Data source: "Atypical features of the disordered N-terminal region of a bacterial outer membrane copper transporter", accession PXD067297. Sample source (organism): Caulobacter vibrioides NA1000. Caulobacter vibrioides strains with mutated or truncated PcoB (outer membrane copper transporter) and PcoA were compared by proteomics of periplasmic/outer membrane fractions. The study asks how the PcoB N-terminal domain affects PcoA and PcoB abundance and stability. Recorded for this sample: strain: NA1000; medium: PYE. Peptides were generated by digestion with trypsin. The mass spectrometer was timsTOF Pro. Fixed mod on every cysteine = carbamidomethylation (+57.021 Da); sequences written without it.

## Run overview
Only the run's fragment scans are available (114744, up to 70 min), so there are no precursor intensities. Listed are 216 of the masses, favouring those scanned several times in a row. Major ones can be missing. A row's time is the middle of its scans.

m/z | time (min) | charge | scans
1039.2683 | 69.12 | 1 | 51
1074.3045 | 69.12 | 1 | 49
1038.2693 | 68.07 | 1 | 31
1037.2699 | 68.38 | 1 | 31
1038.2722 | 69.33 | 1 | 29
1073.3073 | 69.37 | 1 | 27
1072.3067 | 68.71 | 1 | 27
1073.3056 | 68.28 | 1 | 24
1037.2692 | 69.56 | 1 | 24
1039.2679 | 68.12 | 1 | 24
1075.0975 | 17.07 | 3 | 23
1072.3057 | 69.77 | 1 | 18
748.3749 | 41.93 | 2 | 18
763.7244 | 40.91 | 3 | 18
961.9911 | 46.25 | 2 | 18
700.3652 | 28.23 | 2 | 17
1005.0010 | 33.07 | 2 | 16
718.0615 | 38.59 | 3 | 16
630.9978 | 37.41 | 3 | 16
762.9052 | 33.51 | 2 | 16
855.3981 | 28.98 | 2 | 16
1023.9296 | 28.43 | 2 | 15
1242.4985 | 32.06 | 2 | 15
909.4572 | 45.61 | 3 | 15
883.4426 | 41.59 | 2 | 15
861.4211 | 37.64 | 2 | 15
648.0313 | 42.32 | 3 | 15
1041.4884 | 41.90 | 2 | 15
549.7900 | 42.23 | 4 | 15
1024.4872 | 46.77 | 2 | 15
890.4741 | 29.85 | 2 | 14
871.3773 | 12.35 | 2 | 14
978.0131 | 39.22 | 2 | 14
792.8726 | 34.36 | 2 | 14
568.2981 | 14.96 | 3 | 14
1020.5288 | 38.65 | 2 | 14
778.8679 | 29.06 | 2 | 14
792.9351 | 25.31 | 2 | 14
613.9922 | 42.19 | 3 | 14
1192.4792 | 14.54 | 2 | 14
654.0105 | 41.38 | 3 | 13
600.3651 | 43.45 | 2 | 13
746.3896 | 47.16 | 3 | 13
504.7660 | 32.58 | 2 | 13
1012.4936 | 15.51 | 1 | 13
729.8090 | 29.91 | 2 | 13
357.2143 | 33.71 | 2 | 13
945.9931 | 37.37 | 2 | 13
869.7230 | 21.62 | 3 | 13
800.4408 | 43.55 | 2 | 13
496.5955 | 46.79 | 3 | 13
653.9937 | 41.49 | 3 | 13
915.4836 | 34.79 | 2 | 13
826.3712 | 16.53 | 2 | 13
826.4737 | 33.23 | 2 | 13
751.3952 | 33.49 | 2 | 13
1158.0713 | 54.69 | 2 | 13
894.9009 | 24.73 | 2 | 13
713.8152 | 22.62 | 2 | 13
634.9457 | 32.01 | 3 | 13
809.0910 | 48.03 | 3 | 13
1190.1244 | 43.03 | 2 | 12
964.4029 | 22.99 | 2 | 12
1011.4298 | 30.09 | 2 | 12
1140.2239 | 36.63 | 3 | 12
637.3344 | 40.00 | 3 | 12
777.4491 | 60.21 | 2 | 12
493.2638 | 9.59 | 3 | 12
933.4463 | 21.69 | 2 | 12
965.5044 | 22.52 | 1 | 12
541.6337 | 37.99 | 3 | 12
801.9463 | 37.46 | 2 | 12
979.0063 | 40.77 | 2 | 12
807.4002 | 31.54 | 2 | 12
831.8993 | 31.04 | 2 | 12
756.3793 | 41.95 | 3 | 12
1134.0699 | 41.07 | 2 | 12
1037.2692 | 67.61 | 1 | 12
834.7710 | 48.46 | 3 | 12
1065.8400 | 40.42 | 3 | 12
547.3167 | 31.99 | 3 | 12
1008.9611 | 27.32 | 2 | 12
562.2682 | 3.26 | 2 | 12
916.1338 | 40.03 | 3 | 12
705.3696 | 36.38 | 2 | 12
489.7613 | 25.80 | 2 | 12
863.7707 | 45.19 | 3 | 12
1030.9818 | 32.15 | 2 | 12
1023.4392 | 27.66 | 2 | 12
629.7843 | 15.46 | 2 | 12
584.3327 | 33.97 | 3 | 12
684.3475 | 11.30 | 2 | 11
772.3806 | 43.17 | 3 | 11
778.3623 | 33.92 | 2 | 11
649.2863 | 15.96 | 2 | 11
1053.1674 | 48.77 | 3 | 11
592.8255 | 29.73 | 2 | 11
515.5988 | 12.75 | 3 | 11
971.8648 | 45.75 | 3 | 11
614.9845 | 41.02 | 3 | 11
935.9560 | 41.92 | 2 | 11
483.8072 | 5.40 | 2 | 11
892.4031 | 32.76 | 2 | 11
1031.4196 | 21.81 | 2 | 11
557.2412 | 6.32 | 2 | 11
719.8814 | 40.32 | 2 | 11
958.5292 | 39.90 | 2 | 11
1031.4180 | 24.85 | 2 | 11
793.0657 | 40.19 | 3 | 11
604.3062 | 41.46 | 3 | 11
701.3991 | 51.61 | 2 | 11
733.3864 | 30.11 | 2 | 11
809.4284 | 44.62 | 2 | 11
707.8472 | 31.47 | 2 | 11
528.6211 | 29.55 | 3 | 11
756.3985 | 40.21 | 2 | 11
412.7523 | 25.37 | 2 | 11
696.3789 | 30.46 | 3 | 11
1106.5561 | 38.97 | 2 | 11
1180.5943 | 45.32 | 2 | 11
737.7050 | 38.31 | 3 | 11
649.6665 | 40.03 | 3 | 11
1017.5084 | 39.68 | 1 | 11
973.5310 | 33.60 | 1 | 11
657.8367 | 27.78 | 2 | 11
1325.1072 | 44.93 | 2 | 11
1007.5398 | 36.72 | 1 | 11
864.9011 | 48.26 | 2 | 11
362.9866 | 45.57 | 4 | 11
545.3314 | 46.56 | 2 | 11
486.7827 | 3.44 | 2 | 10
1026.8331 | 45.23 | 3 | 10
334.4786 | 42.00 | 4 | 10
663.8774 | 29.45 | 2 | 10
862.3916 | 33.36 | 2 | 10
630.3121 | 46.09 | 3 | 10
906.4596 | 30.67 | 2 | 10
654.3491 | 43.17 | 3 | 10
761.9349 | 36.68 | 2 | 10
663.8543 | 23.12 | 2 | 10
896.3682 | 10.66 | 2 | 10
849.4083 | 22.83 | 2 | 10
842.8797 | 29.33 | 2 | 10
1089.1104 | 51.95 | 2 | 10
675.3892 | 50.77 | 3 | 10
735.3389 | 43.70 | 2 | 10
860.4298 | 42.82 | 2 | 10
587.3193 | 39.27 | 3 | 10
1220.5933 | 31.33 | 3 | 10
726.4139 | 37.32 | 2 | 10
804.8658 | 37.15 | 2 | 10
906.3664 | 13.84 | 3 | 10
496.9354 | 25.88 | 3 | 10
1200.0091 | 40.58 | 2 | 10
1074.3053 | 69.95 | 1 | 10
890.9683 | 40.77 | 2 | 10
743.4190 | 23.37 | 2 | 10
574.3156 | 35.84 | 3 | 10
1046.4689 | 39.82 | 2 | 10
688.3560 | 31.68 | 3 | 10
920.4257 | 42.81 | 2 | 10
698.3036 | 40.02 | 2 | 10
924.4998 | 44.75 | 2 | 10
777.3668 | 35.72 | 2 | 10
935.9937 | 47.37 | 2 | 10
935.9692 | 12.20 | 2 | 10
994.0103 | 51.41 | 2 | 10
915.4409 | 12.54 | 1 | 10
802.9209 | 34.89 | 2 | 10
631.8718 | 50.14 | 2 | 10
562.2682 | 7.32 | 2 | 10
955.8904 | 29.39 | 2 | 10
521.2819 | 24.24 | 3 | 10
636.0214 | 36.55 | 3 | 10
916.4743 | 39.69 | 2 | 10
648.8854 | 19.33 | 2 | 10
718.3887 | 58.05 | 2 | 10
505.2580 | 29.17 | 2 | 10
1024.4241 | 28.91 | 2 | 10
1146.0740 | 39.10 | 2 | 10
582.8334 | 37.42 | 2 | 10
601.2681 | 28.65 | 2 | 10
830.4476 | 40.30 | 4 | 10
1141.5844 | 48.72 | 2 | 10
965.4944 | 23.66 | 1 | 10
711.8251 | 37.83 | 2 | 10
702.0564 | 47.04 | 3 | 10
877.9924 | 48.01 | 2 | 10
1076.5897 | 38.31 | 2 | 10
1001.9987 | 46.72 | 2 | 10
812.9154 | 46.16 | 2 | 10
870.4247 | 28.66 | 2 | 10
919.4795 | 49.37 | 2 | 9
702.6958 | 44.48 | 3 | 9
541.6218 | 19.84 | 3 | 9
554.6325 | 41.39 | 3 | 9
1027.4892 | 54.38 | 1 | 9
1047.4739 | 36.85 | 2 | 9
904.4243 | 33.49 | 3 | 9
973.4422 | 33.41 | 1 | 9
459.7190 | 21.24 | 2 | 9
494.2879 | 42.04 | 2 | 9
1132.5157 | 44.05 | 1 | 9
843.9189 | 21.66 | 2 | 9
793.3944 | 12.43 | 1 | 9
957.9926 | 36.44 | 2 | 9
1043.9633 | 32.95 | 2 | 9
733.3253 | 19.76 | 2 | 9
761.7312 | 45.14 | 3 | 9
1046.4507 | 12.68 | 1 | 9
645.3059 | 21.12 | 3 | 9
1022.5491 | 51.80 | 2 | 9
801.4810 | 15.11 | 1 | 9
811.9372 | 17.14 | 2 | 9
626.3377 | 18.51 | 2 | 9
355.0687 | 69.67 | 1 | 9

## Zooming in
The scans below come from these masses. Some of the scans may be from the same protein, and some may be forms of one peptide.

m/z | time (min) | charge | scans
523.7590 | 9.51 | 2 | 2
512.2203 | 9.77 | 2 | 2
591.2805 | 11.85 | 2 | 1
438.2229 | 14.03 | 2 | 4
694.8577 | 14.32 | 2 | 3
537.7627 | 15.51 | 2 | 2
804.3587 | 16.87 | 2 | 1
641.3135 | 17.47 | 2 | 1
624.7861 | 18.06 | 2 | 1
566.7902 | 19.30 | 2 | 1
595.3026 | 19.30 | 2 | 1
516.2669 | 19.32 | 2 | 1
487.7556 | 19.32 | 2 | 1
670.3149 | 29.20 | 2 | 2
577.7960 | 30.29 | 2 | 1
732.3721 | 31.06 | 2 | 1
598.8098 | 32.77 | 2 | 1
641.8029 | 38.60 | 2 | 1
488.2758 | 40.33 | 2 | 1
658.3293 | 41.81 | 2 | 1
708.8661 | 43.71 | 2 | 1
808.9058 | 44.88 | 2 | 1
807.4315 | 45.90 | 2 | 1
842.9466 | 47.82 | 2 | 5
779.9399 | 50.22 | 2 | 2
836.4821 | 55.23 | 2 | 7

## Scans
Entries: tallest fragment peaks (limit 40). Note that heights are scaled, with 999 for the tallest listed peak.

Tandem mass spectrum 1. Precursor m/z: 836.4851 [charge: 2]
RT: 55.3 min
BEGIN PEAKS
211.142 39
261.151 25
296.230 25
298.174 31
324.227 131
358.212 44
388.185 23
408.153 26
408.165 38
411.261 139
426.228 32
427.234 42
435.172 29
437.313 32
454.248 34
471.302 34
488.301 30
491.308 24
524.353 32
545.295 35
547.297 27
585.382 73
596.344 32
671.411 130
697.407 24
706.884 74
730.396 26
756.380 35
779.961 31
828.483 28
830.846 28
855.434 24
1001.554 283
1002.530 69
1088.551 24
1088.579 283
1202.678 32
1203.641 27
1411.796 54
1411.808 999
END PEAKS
Annotation: 211.14 (internal PL) | 298.17 (internal LSP) | 324.23 (internal PLL) | 358.21 (b3) | 411.26 (internal PLLS) | 471.30 (b4) | 488.30 (y4) | 671.41 (b6) | 697.41 (y13-H2O++) | 1001.55 (y9) | 1088.58 (y10) | 1411.81 (y13)
Candidate sequences:
  LFPLLSPSIESIEVK (90%)

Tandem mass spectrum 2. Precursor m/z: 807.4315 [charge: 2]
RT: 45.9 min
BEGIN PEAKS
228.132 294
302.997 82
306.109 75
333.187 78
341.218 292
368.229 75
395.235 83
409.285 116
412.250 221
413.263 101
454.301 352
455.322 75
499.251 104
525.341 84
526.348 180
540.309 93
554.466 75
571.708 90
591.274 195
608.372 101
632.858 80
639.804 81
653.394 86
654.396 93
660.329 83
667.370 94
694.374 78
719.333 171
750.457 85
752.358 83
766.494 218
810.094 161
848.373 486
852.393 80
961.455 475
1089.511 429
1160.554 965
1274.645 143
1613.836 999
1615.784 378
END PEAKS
Annotation: 228.13 (b2) | 333.19 (y3) | 341.22 (b3) | 454.30 (b4) | 499.25 (internal QLEQ) | 525.34 (b5) | 591.27 (y5) | 653.39 (b6) | 719.33 (y6) | 766.49 (b7) | 848.37 (y7) | 961.46 (y8) | 1089.51 (y9) | 1160.55 (y10)
Candidate sequences:
  INIIAQLEQEESAR (99%)

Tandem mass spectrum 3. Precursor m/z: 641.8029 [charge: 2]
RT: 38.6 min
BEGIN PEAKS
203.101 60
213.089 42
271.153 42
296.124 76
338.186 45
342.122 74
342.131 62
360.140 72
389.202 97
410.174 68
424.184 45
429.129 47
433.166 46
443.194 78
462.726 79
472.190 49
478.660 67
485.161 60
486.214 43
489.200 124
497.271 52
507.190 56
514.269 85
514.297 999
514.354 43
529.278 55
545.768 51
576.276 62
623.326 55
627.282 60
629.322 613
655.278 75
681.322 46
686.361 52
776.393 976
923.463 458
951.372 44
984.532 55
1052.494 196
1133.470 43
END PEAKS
Annotation: 203.10 (a2) | 213.09 (b2-H2O) | 342.13 (b3-H2O) | 360.14 (b3) | 410.17 (internal FFD) | 424.18 (internal EFF) | 489.20 (b4-H2O) | 497.27 (y4-NH3) | 514.30 (y4) | 629.32 (y5) | 776.39 (y6) | 923.46 (y7) | 1052.49 (y8)
Candidate sequences:
  ETEFFDPELR (99%)

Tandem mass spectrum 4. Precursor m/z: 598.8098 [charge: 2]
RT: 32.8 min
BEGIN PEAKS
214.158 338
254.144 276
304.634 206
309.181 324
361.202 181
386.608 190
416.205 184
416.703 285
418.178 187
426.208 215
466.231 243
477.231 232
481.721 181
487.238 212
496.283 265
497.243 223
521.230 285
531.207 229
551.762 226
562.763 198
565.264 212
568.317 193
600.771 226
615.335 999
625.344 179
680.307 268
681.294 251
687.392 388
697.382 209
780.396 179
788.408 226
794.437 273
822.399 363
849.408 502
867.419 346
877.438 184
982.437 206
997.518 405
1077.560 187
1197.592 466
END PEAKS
Annotation: 214.16 (a2) | 565.26 (b5-NH3) | 615.34 (y6) | 780.40 (b7) | 849.41 (b8-H2O) | 867.42 (b8) | 1077.56 (b10)
Candidate sequences:
  QLPNEPTSPLT (90%)

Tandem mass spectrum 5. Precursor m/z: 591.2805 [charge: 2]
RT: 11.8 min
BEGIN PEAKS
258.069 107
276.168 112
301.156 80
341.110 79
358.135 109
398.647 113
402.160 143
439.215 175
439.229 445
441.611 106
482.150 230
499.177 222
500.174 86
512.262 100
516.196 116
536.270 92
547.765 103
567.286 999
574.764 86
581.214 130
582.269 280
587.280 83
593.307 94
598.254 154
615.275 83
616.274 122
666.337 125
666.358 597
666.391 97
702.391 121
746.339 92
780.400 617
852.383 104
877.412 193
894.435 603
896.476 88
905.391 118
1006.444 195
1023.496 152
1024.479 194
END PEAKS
Annotation: 276.17 (y2) | 358.14 (internal ENN) | 402.16 (b4) | 439.22 (y7-NH3++) | 439.23 (y3) | 499.18 (b5-NH3) | 516.20 (b5) | 547.77 (y9++) | 567.29 (y4) | 582.27 (p-H2O++) | 587.28 (a6) | 598.25 (b6-NH3) | 615.28 (b6) | 666.36 (y5) | 780.40 (y6) | 877.41 (y7-NH3) | 894.44 (y7) | 1006.44 (y8-NH3) | 1023.50 (y8)
Candidate sequences:
  SAENNVQYTR (99%)

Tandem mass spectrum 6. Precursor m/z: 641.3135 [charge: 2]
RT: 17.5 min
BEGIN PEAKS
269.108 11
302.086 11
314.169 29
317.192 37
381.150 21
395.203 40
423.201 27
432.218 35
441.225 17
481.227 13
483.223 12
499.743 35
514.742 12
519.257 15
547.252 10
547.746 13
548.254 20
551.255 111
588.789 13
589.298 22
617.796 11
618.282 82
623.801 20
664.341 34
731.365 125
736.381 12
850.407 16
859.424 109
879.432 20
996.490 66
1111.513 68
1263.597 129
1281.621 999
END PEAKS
Annotation: 317.19 (y3) | 381.15 (internal DHQ) | 395.20 (a4) | 423.20 (b4) | 432.22 (y4) | 483.22 (b9++) | 547.25 (y5) | 547.75 (y10-NH3++) | 551.26 (b5) | 618.28 (y6) | 664.34 (b6) | 731.37 (y7) | 850.41 (b8) | 859.42 (y8) | 996.49 (y9) | 1111.51 (y10) | 1281.62 (p)
Candidate sequences:
  GLDHQLADDAAR (99%)

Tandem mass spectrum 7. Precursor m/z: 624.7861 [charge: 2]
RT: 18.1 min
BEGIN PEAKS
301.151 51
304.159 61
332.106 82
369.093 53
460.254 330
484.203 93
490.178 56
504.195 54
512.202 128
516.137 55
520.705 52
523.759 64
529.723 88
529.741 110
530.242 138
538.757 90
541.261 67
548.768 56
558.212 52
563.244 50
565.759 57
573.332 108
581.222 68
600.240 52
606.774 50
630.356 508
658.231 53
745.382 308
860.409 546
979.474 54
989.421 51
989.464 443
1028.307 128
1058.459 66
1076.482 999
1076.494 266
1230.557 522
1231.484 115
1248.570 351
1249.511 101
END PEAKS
Annotation: 304.16 (y2) | 332.11 (internal SED) | 460.25 (y4) | 504.20 (b5) | 529.74 (y10-H2O++) | 530.24 (y10-NH3++) | 565.76 (y11-NH3++) | 573.33 (y5) | 630.36 (y6) | 658.23 (b7-H2O) | 745.38 (y7) | 860.41 (y8) | 989.46 (y9) | 1058.46 (y10-H2O) | 1076.48 (y10) | 1248.57 (p)
Candidate sequences:
  TASEDDGLGVER (99%)

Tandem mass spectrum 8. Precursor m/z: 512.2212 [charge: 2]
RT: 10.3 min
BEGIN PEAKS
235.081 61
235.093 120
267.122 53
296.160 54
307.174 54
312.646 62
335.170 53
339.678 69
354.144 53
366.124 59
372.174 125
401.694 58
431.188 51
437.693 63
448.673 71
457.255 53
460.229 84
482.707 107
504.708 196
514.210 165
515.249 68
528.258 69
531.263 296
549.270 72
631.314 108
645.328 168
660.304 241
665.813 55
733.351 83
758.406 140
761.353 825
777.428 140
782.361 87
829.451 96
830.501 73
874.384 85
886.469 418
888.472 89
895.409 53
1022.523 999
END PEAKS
Annotation: 235.09 (a2) | 372.17 (y7-H2O++) | 437.69 (y8-H2O++) | 460.23 (y4) | 531.26 (y5) | 660.30 (y6) | 761.35 (y7) | 874.38 (y8-H2O)
Candidate sequences:
  MMTEAGNNR (99%)

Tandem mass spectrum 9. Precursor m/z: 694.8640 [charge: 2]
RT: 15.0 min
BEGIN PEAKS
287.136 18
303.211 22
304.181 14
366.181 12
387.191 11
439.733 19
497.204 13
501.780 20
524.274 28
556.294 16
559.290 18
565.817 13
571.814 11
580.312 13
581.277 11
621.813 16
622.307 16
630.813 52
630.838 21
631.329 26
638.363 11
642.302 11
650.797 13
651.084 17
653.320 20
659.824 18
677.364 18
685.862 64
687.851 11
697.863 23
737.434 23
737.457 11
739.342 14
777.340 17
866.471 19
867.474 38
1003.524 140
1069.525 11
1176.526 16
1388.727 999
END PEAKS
Annotation: 287.14 (b4) | 303.21 (y2) | 580.31 (y10++) | 621.81 (b12++) | 630.84 (y11++) | 685.86 (p-H2O++) | 737.43 (y6) | 739.34 (b8) | 866.47 (y7) | 1003.52 (y8) | 1388.73 (p)
Candidate sequences:
  AGTGVHESFTVRK (99%)

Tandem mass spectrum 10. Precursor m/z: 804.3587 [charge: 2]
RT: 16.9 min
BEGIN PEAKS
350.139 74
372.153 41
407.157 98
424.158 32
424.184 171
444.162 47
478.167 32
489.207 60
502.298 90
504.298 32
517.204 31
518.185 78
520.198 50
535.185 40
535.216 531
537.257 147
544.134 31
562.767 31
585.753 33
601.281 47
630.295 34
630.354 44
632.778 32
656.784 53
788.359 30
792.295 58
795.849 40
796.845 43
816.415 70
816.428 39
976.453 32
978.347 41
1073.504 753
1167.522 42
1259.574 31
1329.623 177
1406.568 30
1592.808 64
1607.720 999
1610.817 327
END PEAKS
Annotation: 350.14 (b3) | 372.15 (internal DAGQ) | 407.16 (b4) | 502.30 (y5) | 517.20 (b5-H2O) | 518.19 (b5-NH3) | 535.22 (b5) | 537.26 (y10++) | 601.28 (y11++) | 630.35 (y6) | 792.30 (b7) | 795.85 (p-NH3++) | 816.42 (y8) | 976.45 (y9) | 978.35 (b9) | 1073.50 (y10) | 1329.62 (y13) | 1607.72 (p)
Candidate sequences:
  YDAGQPCGEQANIGK (99%)

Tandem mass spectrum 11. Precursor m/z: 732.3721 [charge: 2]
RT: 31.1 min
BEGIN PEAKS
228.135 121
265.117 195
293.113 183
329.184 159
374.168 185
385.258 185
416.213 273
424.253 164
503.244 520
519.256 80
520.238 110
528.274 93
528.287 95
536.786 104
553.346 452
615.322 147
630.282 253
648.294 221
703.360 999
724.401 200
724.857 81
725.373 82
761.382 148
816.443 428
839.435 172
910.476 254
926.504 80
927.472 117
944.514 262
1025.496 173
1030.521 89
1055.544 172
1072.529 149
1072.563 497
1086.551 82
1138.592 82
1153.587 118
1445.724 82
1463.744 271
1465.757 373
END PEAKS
Annotation: 228.14 (internal VQ) | 265.12 (a2) | 293.11 (b2) | 374.17 (b3-H2O) | 416.21 (y4) | 503.24 (y5) | 519.26 (internal YVQQ) | 520.24 (b4) | 528.27 (y10-NH3++) | 536.79 (y10++) | 630.28 (b5-H2O) | 648.29 (b5) | 703.36 (y7) | 761.38 (b6) | 816.44 (y8) | 926.50 (y9-H2O) | 927.47 (y9-NH3) | 944.51 (y9) | 1030.52 (b9-H2O) | 1055.54 (y10-NH3) | 1072.56 (y10)
Candidate sequences:
  EYVQQISLSPDGK (99%)

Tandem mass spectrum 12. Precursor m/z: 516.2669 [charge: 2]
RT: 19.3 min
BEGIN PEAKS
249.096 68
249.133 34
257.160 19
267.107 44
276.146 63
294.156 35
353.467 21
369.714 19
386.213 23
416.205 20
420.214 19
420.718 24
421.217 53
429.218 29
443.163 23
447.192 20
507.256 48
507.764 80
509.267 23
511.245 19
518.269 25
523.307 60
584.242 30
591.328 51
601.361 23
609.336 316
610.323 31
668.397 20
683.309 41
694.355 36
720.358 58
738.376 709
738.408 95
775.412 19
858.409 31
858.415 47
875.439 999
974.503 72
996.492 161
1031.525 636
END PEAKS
Annotation: 249.10 (internal HE-H2O) | 257.16 (y2-NH3) | 267.11 (internal HE) | 276.15 (b3-H2O) | 294.16 (b3) | 429.22 (b8++) | 507.26 (p-H2O++) | 591.33 (y5-H2O) | 609.34 (y5) | 720.36 (y6-H2O) | 738.38 (y6) | 858.41 (y7-NH3) | 875.44 (y7) | 974.50 (y8) | 1031.53 (p)
Candidate sequences:
  GVHESFTVR (99%)

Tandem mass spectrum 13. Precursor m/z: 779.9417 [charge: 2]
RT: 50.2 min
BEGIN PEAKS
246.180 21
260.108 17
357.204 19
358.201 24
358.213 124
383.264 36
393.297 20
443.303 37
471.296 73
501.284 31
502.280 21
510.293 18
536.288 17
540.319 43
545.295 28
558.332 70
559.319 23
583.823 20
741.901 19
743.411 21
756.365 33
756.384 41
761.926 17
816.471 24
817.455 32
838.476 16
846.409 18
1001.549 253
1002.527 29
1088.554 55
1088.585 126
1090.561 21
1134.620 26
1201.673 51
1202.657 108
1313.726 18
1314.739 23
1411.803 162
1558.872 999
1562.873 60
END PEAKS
Relative to scan 1, the neutral mass is about 113.09 Da lighter. Shared peaks include that scan's y9, y10 and y13. Shifted by that mass: that scan's b4 to 358.21 (b3 here), b6 to 558.33 (b5 here).
Annotation: 246.18 (y2) | 358.20 (y3-NH3) | 358.21 (b3) | 443.30 (a4) | 471.30 (b4) | 501.28 (y9++) | 536.29 (y10-NH3++) | 540.32 (b5-H2O) | 558.33 (b5) | 817.46 (y7) | 1001.55 (y9) | 1088.59 (y10) | 1201.67 (y11) | 1314.74 (y12) | 1411.80 (y13) | 1558.87 (p)
Candidate sequences:
  FPLLSPSIESIEVK (99%)

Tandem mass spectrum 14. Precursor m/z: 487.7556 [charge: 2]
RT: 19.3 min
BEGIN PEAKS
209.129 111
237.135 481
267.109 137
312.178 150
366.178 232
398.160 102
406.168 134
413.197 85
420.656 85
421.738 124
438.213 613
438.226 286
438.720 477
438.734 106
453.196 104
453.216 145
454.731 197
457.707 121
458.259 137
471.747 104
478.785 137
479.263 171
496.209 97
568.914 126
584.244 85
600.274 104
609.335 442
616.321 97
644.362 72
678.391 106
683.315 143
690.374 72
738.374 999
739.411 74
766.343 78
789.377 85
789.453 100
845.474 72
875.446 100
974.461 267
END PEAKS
Against scan 12, the neutral mass is about 57.02 Da lighter. Shared peaks include that scan's y5, y6 and y7. Shifted by that mass: scan 12's b3 to 237.14 (b2 here).
Annotation: 237.14 (b2) | 366.18 (b3) | 438.23 (y7++) | 453.22 (b4) | 600.27 (b5) | 609.34 (y5) | 683.32 (b6-H2O) | 738.37 (y6) | 875.45 (y7)
Candidate sequences:
  VHESFTVR (98%)

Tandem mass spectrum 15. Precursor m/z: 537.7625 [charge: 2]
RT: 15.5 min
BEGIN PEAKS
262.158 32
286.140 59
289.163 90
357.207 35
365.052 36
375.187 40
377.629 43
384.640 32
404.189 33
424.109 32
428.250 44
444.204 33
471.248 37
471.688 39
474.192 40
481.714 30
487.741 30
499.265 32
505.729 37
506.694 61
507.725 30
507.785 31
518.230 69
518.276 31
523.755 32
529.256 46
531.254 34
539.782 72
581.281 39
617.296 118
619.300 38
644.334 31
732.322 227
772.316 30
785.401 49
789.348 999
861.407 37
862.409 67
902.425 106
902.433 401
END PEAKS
Annotation: 286.14 (internal IGD) | 289.16 (y3) | 404.19 (y4) | 518.23 (y5) | 529.26 (p-NH3++) | 617.30 (y6) | 732.32 (y7) | 772.32 (y8-NH3) | 789.35 (y8) | 902.43 (y9)
Candidate sequences:
  TAIGDVNDGGR (99%)

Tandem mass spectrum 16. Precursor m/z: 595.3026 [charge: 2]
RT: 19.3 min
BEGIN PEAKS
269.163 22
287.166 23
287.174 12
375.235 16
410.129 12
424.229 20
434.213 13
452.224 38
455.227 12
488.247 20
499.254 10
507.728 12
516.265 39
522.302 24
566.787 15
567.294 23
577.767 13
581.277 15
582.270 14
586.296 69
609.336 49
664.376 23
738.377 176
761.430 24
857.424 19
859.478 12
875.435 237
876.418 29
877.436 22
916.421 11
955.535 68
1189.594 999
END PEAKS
Compared with scan 12, this peptide measures about 158.07 Da heavier. Shared peaks include that scan's y5, y6 and y7. Shifted by that mass: scan 12's b3 to 452.22 (b5 here).
Annotation: 375.24 (y3) | 424.23 (a5) | 434.21 (b5-H2O) | 452.22 (b5) | 516.27 (y9++) | 522.30 (y4) | 566.79 (y10++) | 586.30 (p-H2O++) | 609.34 (y5) | 738.38 (y6) | 857.42 (y7-H2O) | 875.44 (y7) | 916.42 (b9) | 1189.59 (p)
Candidate sequences:
  GTGVHESFTVR (99%)

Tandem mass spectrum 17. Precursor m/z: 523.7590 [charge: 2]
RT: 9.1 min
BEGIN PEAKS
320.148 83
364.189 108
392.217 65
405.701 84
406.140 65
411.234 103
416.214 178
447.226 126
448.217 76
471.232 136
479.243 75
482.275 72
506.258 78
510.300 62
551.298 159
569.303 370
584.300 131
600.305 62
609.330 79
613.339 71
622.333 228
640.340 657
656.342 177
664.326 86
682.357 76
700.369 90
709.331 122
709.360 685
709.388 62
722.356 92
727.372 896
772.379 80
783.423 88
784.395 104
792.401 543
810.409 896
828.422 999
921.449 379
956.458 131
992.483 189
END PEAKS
Annotation: 320.15 (y3) | 364.19 (b9++) | 411.23 (b5) | 479.24 (b11++) | 482.28 (b6) | 551.30 (b7-H2O) | 569.30 (b7) | 622.33 (b8-H2O) | 640.34 (b8) | 709.36 (b9-H2O) | 727.37 (b9) | 810.41 (b10-H2O) | 828.42 (b10)
Candidate sequences:
  AGGPKASASTEA (99%)

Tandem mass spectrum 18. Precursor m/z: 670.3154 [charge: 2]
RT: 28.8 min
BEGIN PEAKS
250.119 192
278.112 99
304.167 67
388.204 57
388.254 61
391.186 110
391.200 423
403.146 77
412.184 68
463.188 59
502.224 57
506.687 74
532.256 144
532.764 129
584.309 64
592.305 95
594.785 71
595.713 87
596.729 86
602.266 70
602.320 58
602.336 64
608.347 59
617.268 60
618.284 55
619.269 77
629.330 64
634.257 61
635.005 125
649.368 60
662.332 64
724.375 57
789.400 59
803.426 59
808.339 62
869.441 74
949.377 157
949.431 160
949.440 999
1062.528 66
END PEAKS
Annotation: 250.12 (a2) | 278.11 (b2) | 391.20 (b3) | 463.19 (internal EMTT) | 592.31 (y5) | 949.44 (y8) | 1062.53 (y9)
Candidate sequences:
  NYLPEMTTNTR (90%)

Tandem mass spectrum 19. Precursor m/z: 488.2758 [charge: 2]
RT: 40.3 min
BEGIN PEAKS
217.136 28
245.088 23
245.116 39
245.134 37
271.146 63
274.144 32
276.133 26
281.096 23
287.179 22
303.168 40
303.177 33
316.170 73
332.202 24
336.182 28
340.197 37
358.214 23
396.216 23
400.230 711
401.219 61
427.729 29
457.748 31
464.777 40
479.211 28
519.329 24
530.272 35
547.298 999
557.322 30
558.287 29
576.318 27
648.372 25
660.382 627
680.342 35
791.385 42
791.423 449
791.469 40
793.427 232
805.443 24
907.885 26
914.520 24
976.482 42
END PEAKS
Annotation: 303.18 (y3) | 316.17 (b3) | 358.21 (internal LMI) | 396.22 (y7++) | 400.23 (y4) | 530.27 (y5-NH3) | 547.30 (y5) | 576.32 (b5) | 660.38 (y6) | 791.42 (y7)
Candidate sequences:
  ALMIFPAGR (99%)

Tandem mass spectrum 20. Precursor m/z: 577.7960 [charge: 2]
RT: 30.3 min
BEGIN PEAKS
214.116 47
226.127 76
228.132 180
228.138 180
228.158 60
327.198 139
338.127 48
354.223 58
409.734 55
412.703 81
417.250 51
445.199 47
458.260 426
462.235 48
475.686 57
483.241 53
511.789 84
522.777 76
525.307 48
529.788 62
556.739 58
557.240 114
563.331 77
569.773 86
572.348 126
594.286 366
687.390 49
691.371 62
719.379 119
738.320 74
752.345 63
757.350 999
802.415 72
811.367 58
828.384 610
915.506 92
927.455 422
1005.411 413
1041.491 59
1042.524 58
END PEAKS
Annotation: 214.12 (internal NV) | 228.13 (b2) | 327.20 (b3) | 594.29 (y5) | 757.35 (y6) | 811.37 (y7-NH3) | 828.38 (y7) | 927.46 (y8) | 1041.49 (y9)
Candidate sequences:
  LNVAYGFNEK (99%)

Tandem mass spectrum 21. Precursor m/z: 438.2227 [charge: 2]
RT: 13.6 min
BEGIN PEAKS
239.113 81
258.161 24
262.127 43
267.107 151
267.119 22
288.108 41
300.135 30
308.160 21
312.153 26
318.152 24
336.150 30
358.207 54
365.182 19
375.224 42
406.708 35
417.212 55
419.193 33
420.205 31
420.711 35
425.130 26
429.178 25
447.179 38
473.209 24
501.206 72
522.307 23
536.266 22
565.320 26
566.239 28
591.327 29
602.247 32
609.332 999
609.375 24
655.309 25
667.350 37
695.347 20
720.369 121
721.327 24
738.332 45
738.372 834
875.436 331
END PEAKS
Compared with scan 14, the neutral mass is about 99.07 Da lighter. The peaks in common include scan 14's y5 and y6. Moved by the same mass: scan 14's b3 to 267.11 (b2 here), b5 to 501.21 (b4 here).
Annotation: 239.11 (a2) | 267.11 (b2) | 336.15 (internal SFT) | 358.21 (y3-NH3) | 473.21 (a4) | 501.21 (b4) | 522.31 (y4) | 591.33 (y5-H2O) | 602.25 (b5) | 609.33 (y5) | 720.37 (y6-H2O) | 738.37 (y6) | 875.44 (p)
Candidate sequences:
  HESFTVR (99%)

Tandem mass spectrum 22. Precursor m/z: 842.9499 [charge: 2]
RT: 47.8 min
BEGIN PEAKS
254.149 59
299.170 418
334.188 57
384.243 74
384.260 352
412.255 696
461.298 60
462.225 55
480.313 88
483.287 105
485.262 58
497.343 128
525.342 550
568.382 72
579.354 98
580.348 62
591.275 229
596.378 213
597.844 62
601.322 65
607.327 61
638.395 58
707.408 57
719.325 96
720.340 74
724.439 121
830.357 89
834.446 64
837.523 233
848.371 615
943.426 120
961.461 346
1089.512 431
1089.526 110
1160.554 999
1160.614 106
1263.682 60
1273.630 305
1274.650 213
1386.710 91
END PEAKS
Relative to scan 2, this peptide measures about 71.04 Da heavier. The peaks in common include that scan's y5, y6, y7, y8, y9 and y10. Moved by the same mass: scan 2's b2 to 299.17 (b3 here), b3 to 412.26 (b4 here), b4 to 525.34 (b5 here), b5 to 596.38 (b6 here), b6 to 724.44 (b7 here).
Annotation: 299.17 (b3) | 384.26 (a4) | 412.26 (b4) | 462.23 (y4) | 497.34 (a5) | 525.34 (b5) | 568.38 (a6) | 579.35 (b6-NH3) | 591.28 (y5) | 596.38 (b6) | 707.41 (b7-NH3) | 719.33 (y6) | 724.44 (b7) | 830.36 (y7-H2O) | 834.45 (p-NH3++) | 837.52 (b8) | 848.37 (y7) | 961.46 (y8) | 1089.51 (y9) | 1160.55 (y10) | 1273.63 (y11) | 1386.71 (y12)
Candidate sequences:
  AINIIAQLEQEESAR (99%)

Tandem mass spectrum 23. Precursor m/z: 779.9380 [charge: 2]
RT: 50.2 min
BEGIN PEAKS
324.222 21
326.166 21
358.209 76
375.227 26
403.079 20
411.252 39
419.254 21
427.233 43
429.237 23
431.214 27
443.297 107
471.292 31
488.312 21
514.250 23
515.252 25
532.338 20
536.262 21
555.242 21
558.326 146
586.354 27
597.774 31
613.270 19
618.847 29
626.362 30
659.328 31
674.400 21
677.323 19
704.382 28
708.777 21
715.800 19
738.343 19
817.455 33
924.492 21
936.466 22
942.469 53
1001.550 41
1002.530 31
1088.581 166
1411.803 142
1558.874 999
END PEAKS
Same precursor as scan 13 and at about the same time. The peaks in common include that scan's b3, b4, b5, y7, y9, y10 and y13.
Annotation: 358.21 (b3) | 375.23 (y3) | 429.24 (internal SIEV) | 443.30 (a4) | 471.29 (b4) | 488.31 (y4) | 514.25 (internal PSIES) | 558.33 (b5) | 704.38 (y6) | 817.46 (y7) | 1001.55 (y9) | 1088.58 (y10) | 1411.80 (y13) | 1558.87 (p)
Candidate sequences:
  FPLLSPSIESIEVK (99%)

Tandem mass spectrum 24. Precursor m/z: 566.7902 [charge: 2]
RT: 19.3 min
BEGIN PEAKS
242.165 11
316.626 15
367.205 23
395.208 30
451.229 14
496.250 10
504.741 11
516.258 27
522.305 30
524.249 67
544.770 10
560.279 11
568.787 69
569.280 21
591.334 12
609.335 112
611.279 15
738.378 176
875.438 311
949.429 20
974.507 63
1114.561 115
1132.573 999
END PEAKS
Against scan 16, this peptide measures about 57.02 Da lighter. Shared peaks include scan 16's y4, y5, y6 and y7. Shifted by that mass: scan 16's b5 to 395.21 (b4 here).
Annotation: 395.21 (b4) | 496.25 (a5) | 522.31 (y4) | 524.25 (b5) | 609.34 (y5) | 611.28 (b6) | 738.38 (y6) | 875.44 (y7) | 974.51 (y8) | 1132.57 (p)
Candidate sequences:
  TGVHESFTVR (99%)

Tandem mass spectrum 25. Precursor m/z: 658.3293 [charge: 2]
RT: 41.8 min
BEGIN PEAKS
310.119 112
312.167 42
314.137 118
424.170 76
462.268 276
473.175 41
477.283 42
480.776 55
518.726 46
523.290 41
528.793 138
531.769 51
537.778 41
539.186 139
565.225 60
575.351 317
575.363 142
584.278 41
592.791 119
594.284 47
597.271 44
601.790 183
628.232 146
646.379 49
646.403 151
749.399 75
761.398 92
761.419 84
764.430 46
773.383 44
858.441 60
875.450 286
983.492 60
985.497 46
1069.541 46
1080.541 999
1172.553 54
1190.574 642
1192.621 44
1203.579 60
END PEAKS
Annotation: 314.14 (internal PTD) | 531.77 (y10-H2O++) | 749.40 (y7-H2O) | 983.49 (y9) | 1080.54 (y10)
Candidate sequences:
  AYPTDFVAAMTK picked at isotope +1 (55%)
  IDSAAVTDAAPER (5%)

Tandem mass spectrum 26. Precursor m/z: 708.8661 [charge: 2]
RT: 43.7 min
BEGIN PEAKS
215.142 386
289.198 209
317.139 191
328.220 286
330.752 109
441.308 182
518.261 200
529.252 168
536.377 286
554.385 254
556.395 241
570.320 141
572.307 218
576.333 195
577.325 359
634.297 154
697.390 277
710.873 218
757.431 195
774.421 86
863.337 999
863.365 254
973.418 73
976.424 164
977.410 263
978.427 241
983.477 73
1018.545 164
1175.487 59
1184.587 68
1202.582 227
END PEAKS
Annotation: 215.14 (b2) | 328.22 (b3) | 441.31 (b4) | 518.26 (y4) | 536.38 (b5-H2O) | 554.39 (b5) | 863.34 (y7) | 976.42 (y8) | 1184.59 (y10-H2O) | 1202.58 (y10)
Candidate sequences:
  TLLLIDDDDDLR (90%)

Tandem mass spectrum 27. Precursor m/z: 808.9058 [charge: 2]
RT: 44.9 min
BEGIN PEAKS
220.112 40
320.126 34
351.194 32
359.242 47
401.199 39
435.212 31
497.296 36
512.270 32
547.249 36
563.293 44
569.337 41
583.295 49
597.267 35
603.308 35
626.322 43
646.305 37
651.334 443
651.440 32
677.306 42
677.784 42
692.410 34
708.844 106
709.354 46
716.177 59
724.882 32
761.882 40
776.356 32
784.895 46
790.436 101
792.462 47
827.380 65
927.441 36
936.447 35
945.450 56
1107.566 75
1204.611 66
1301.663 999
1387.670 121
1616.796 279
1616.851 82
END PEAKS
Annotation: 359.24 (y3) | 651.33 (y12++) | 708.84 (y13++) | 790.44 (y8) | 827.38 (b7) | 1107.57 (y10) | 1204.61 (y11) | 1301.66 (y12) | 1616.80 (p)
Candidate sequences:
  LSDPPWMSSAVSIAR (90%)

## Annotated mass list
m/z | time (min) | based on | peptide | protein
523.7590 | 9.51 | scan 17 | AGGPKASASTEA | rplS
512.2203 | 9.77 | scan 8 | MMTEAGNNR | Acylamino-acid-releasing enzyme (A0A0H3CC42)
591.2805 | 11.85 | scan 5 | SAENNVQYTR | Acylamino-acid-releasing enzyme (A0A0H3CC42)
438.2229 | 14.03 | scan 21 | HESFTVR | rplS
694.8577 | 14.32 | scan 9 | AGTGVHESFTVRK | rplS
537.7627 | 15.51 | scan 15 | TAIGDVNDGGR | Acylamino-acid-releasing enzyme (A0A0H3CC42)
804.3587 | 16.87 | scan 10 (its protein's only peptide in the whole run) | YDAGQPCGEQANIGK | Acyl-CoA dehydrogenase (A0A0H3C5S2) (rests on one peptide)
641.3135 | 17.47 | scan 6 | GLDHQLADDAAR | Acylamino-acid-releasing enzyme (A0A0H3CC42)
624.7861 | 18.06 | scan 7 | TASEDDGLGVER | Acylamino-acid-releasing enzyme (A0A0H3CC42)
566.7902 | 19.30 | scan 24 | TGVHESFTVR | rplS
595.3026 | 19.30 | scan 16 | GTGVHESFTVR | rplS
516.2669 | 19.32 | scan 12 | GVHESFTVR | rplS
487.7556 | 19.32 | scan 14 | VHESFTVR | rplS
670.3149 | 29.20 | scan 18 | NYLPEMTTNTR | Acylamino-acid-releasing enzyme (A0A0H3CC42)
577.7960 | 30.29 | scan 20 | LNVAYGFNEK | Acylamino-acid-releasing enzyme (A0A0H3CC42)
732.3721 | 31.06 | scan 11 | EYVQQISLSPDGK | Acylamino-acid-releasing enzyme (A0A0H3CC42)
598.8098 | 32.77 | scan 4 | QLPNEPTSPLT | Lysophospholipid acyltransferase (A0A0H3CCR3)
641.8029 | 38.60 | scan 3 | ETEFFDPELR | Acylamino-acid-releasing enzyme (A0A0H3CC42)
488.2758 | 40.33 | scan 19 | ALMIFPAGR | Lysophospholipid acyltransferase (A0A0H3CCR3)
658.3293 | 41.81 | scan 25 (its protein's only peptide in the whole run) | AYPTDFVAAMTK picked at isotope +1 (uncertain) | Acyl-CoA dehydrogenase (A0A0H3C5S2), if the peptide is right (rests on one peptide)
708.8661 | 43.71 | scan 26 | TLLLIDDDDDLR | cenR
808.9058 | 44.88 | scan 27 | LSDPPWMSSAVSIAR | Lysophospholipid acyltransferase (A0A0H3CCR3)
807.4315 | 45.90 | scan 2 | INIIAQLEQEESAR | rplS
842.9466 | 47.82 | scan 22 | AINIIAQLEQEESAR | rplS
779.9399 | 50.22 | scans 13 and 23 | FPLLSPSIESIEVK | rplS
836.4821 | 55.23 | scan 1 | LFPLLSPSIESIEVK | rplS

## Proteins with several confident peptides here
- Scans 1, 2, 9, 12, 13, 14, 16, 17, 21, 22, 23 and 24: 11 peptides of Large ribosomal subunit protein bL19 (rplS, P58167). These scans cover residues 2-16, 57-69, 79-93 and 120-131 of its 131 residues.
- Scans 3, 5, 6, 7, 8, 11, 15, 18 and 20: 9 peptides of Acylamino-acid-releasing enzyme (CCNA_03355, A0A0H3CC42). These scans cover residues 37-49, 108-117, 130-138, 166-188, 273-282, 333-342, 496-506 and 633-644 of its 661 residues.
- Scans 4, 19 and 27: 3 peptides of Lysophospholipid acyltransferase (CCNA_03647, A0A0H3CCR3). These scans cover residues 172-180, 190-204 and 281-291 of its 291 residues.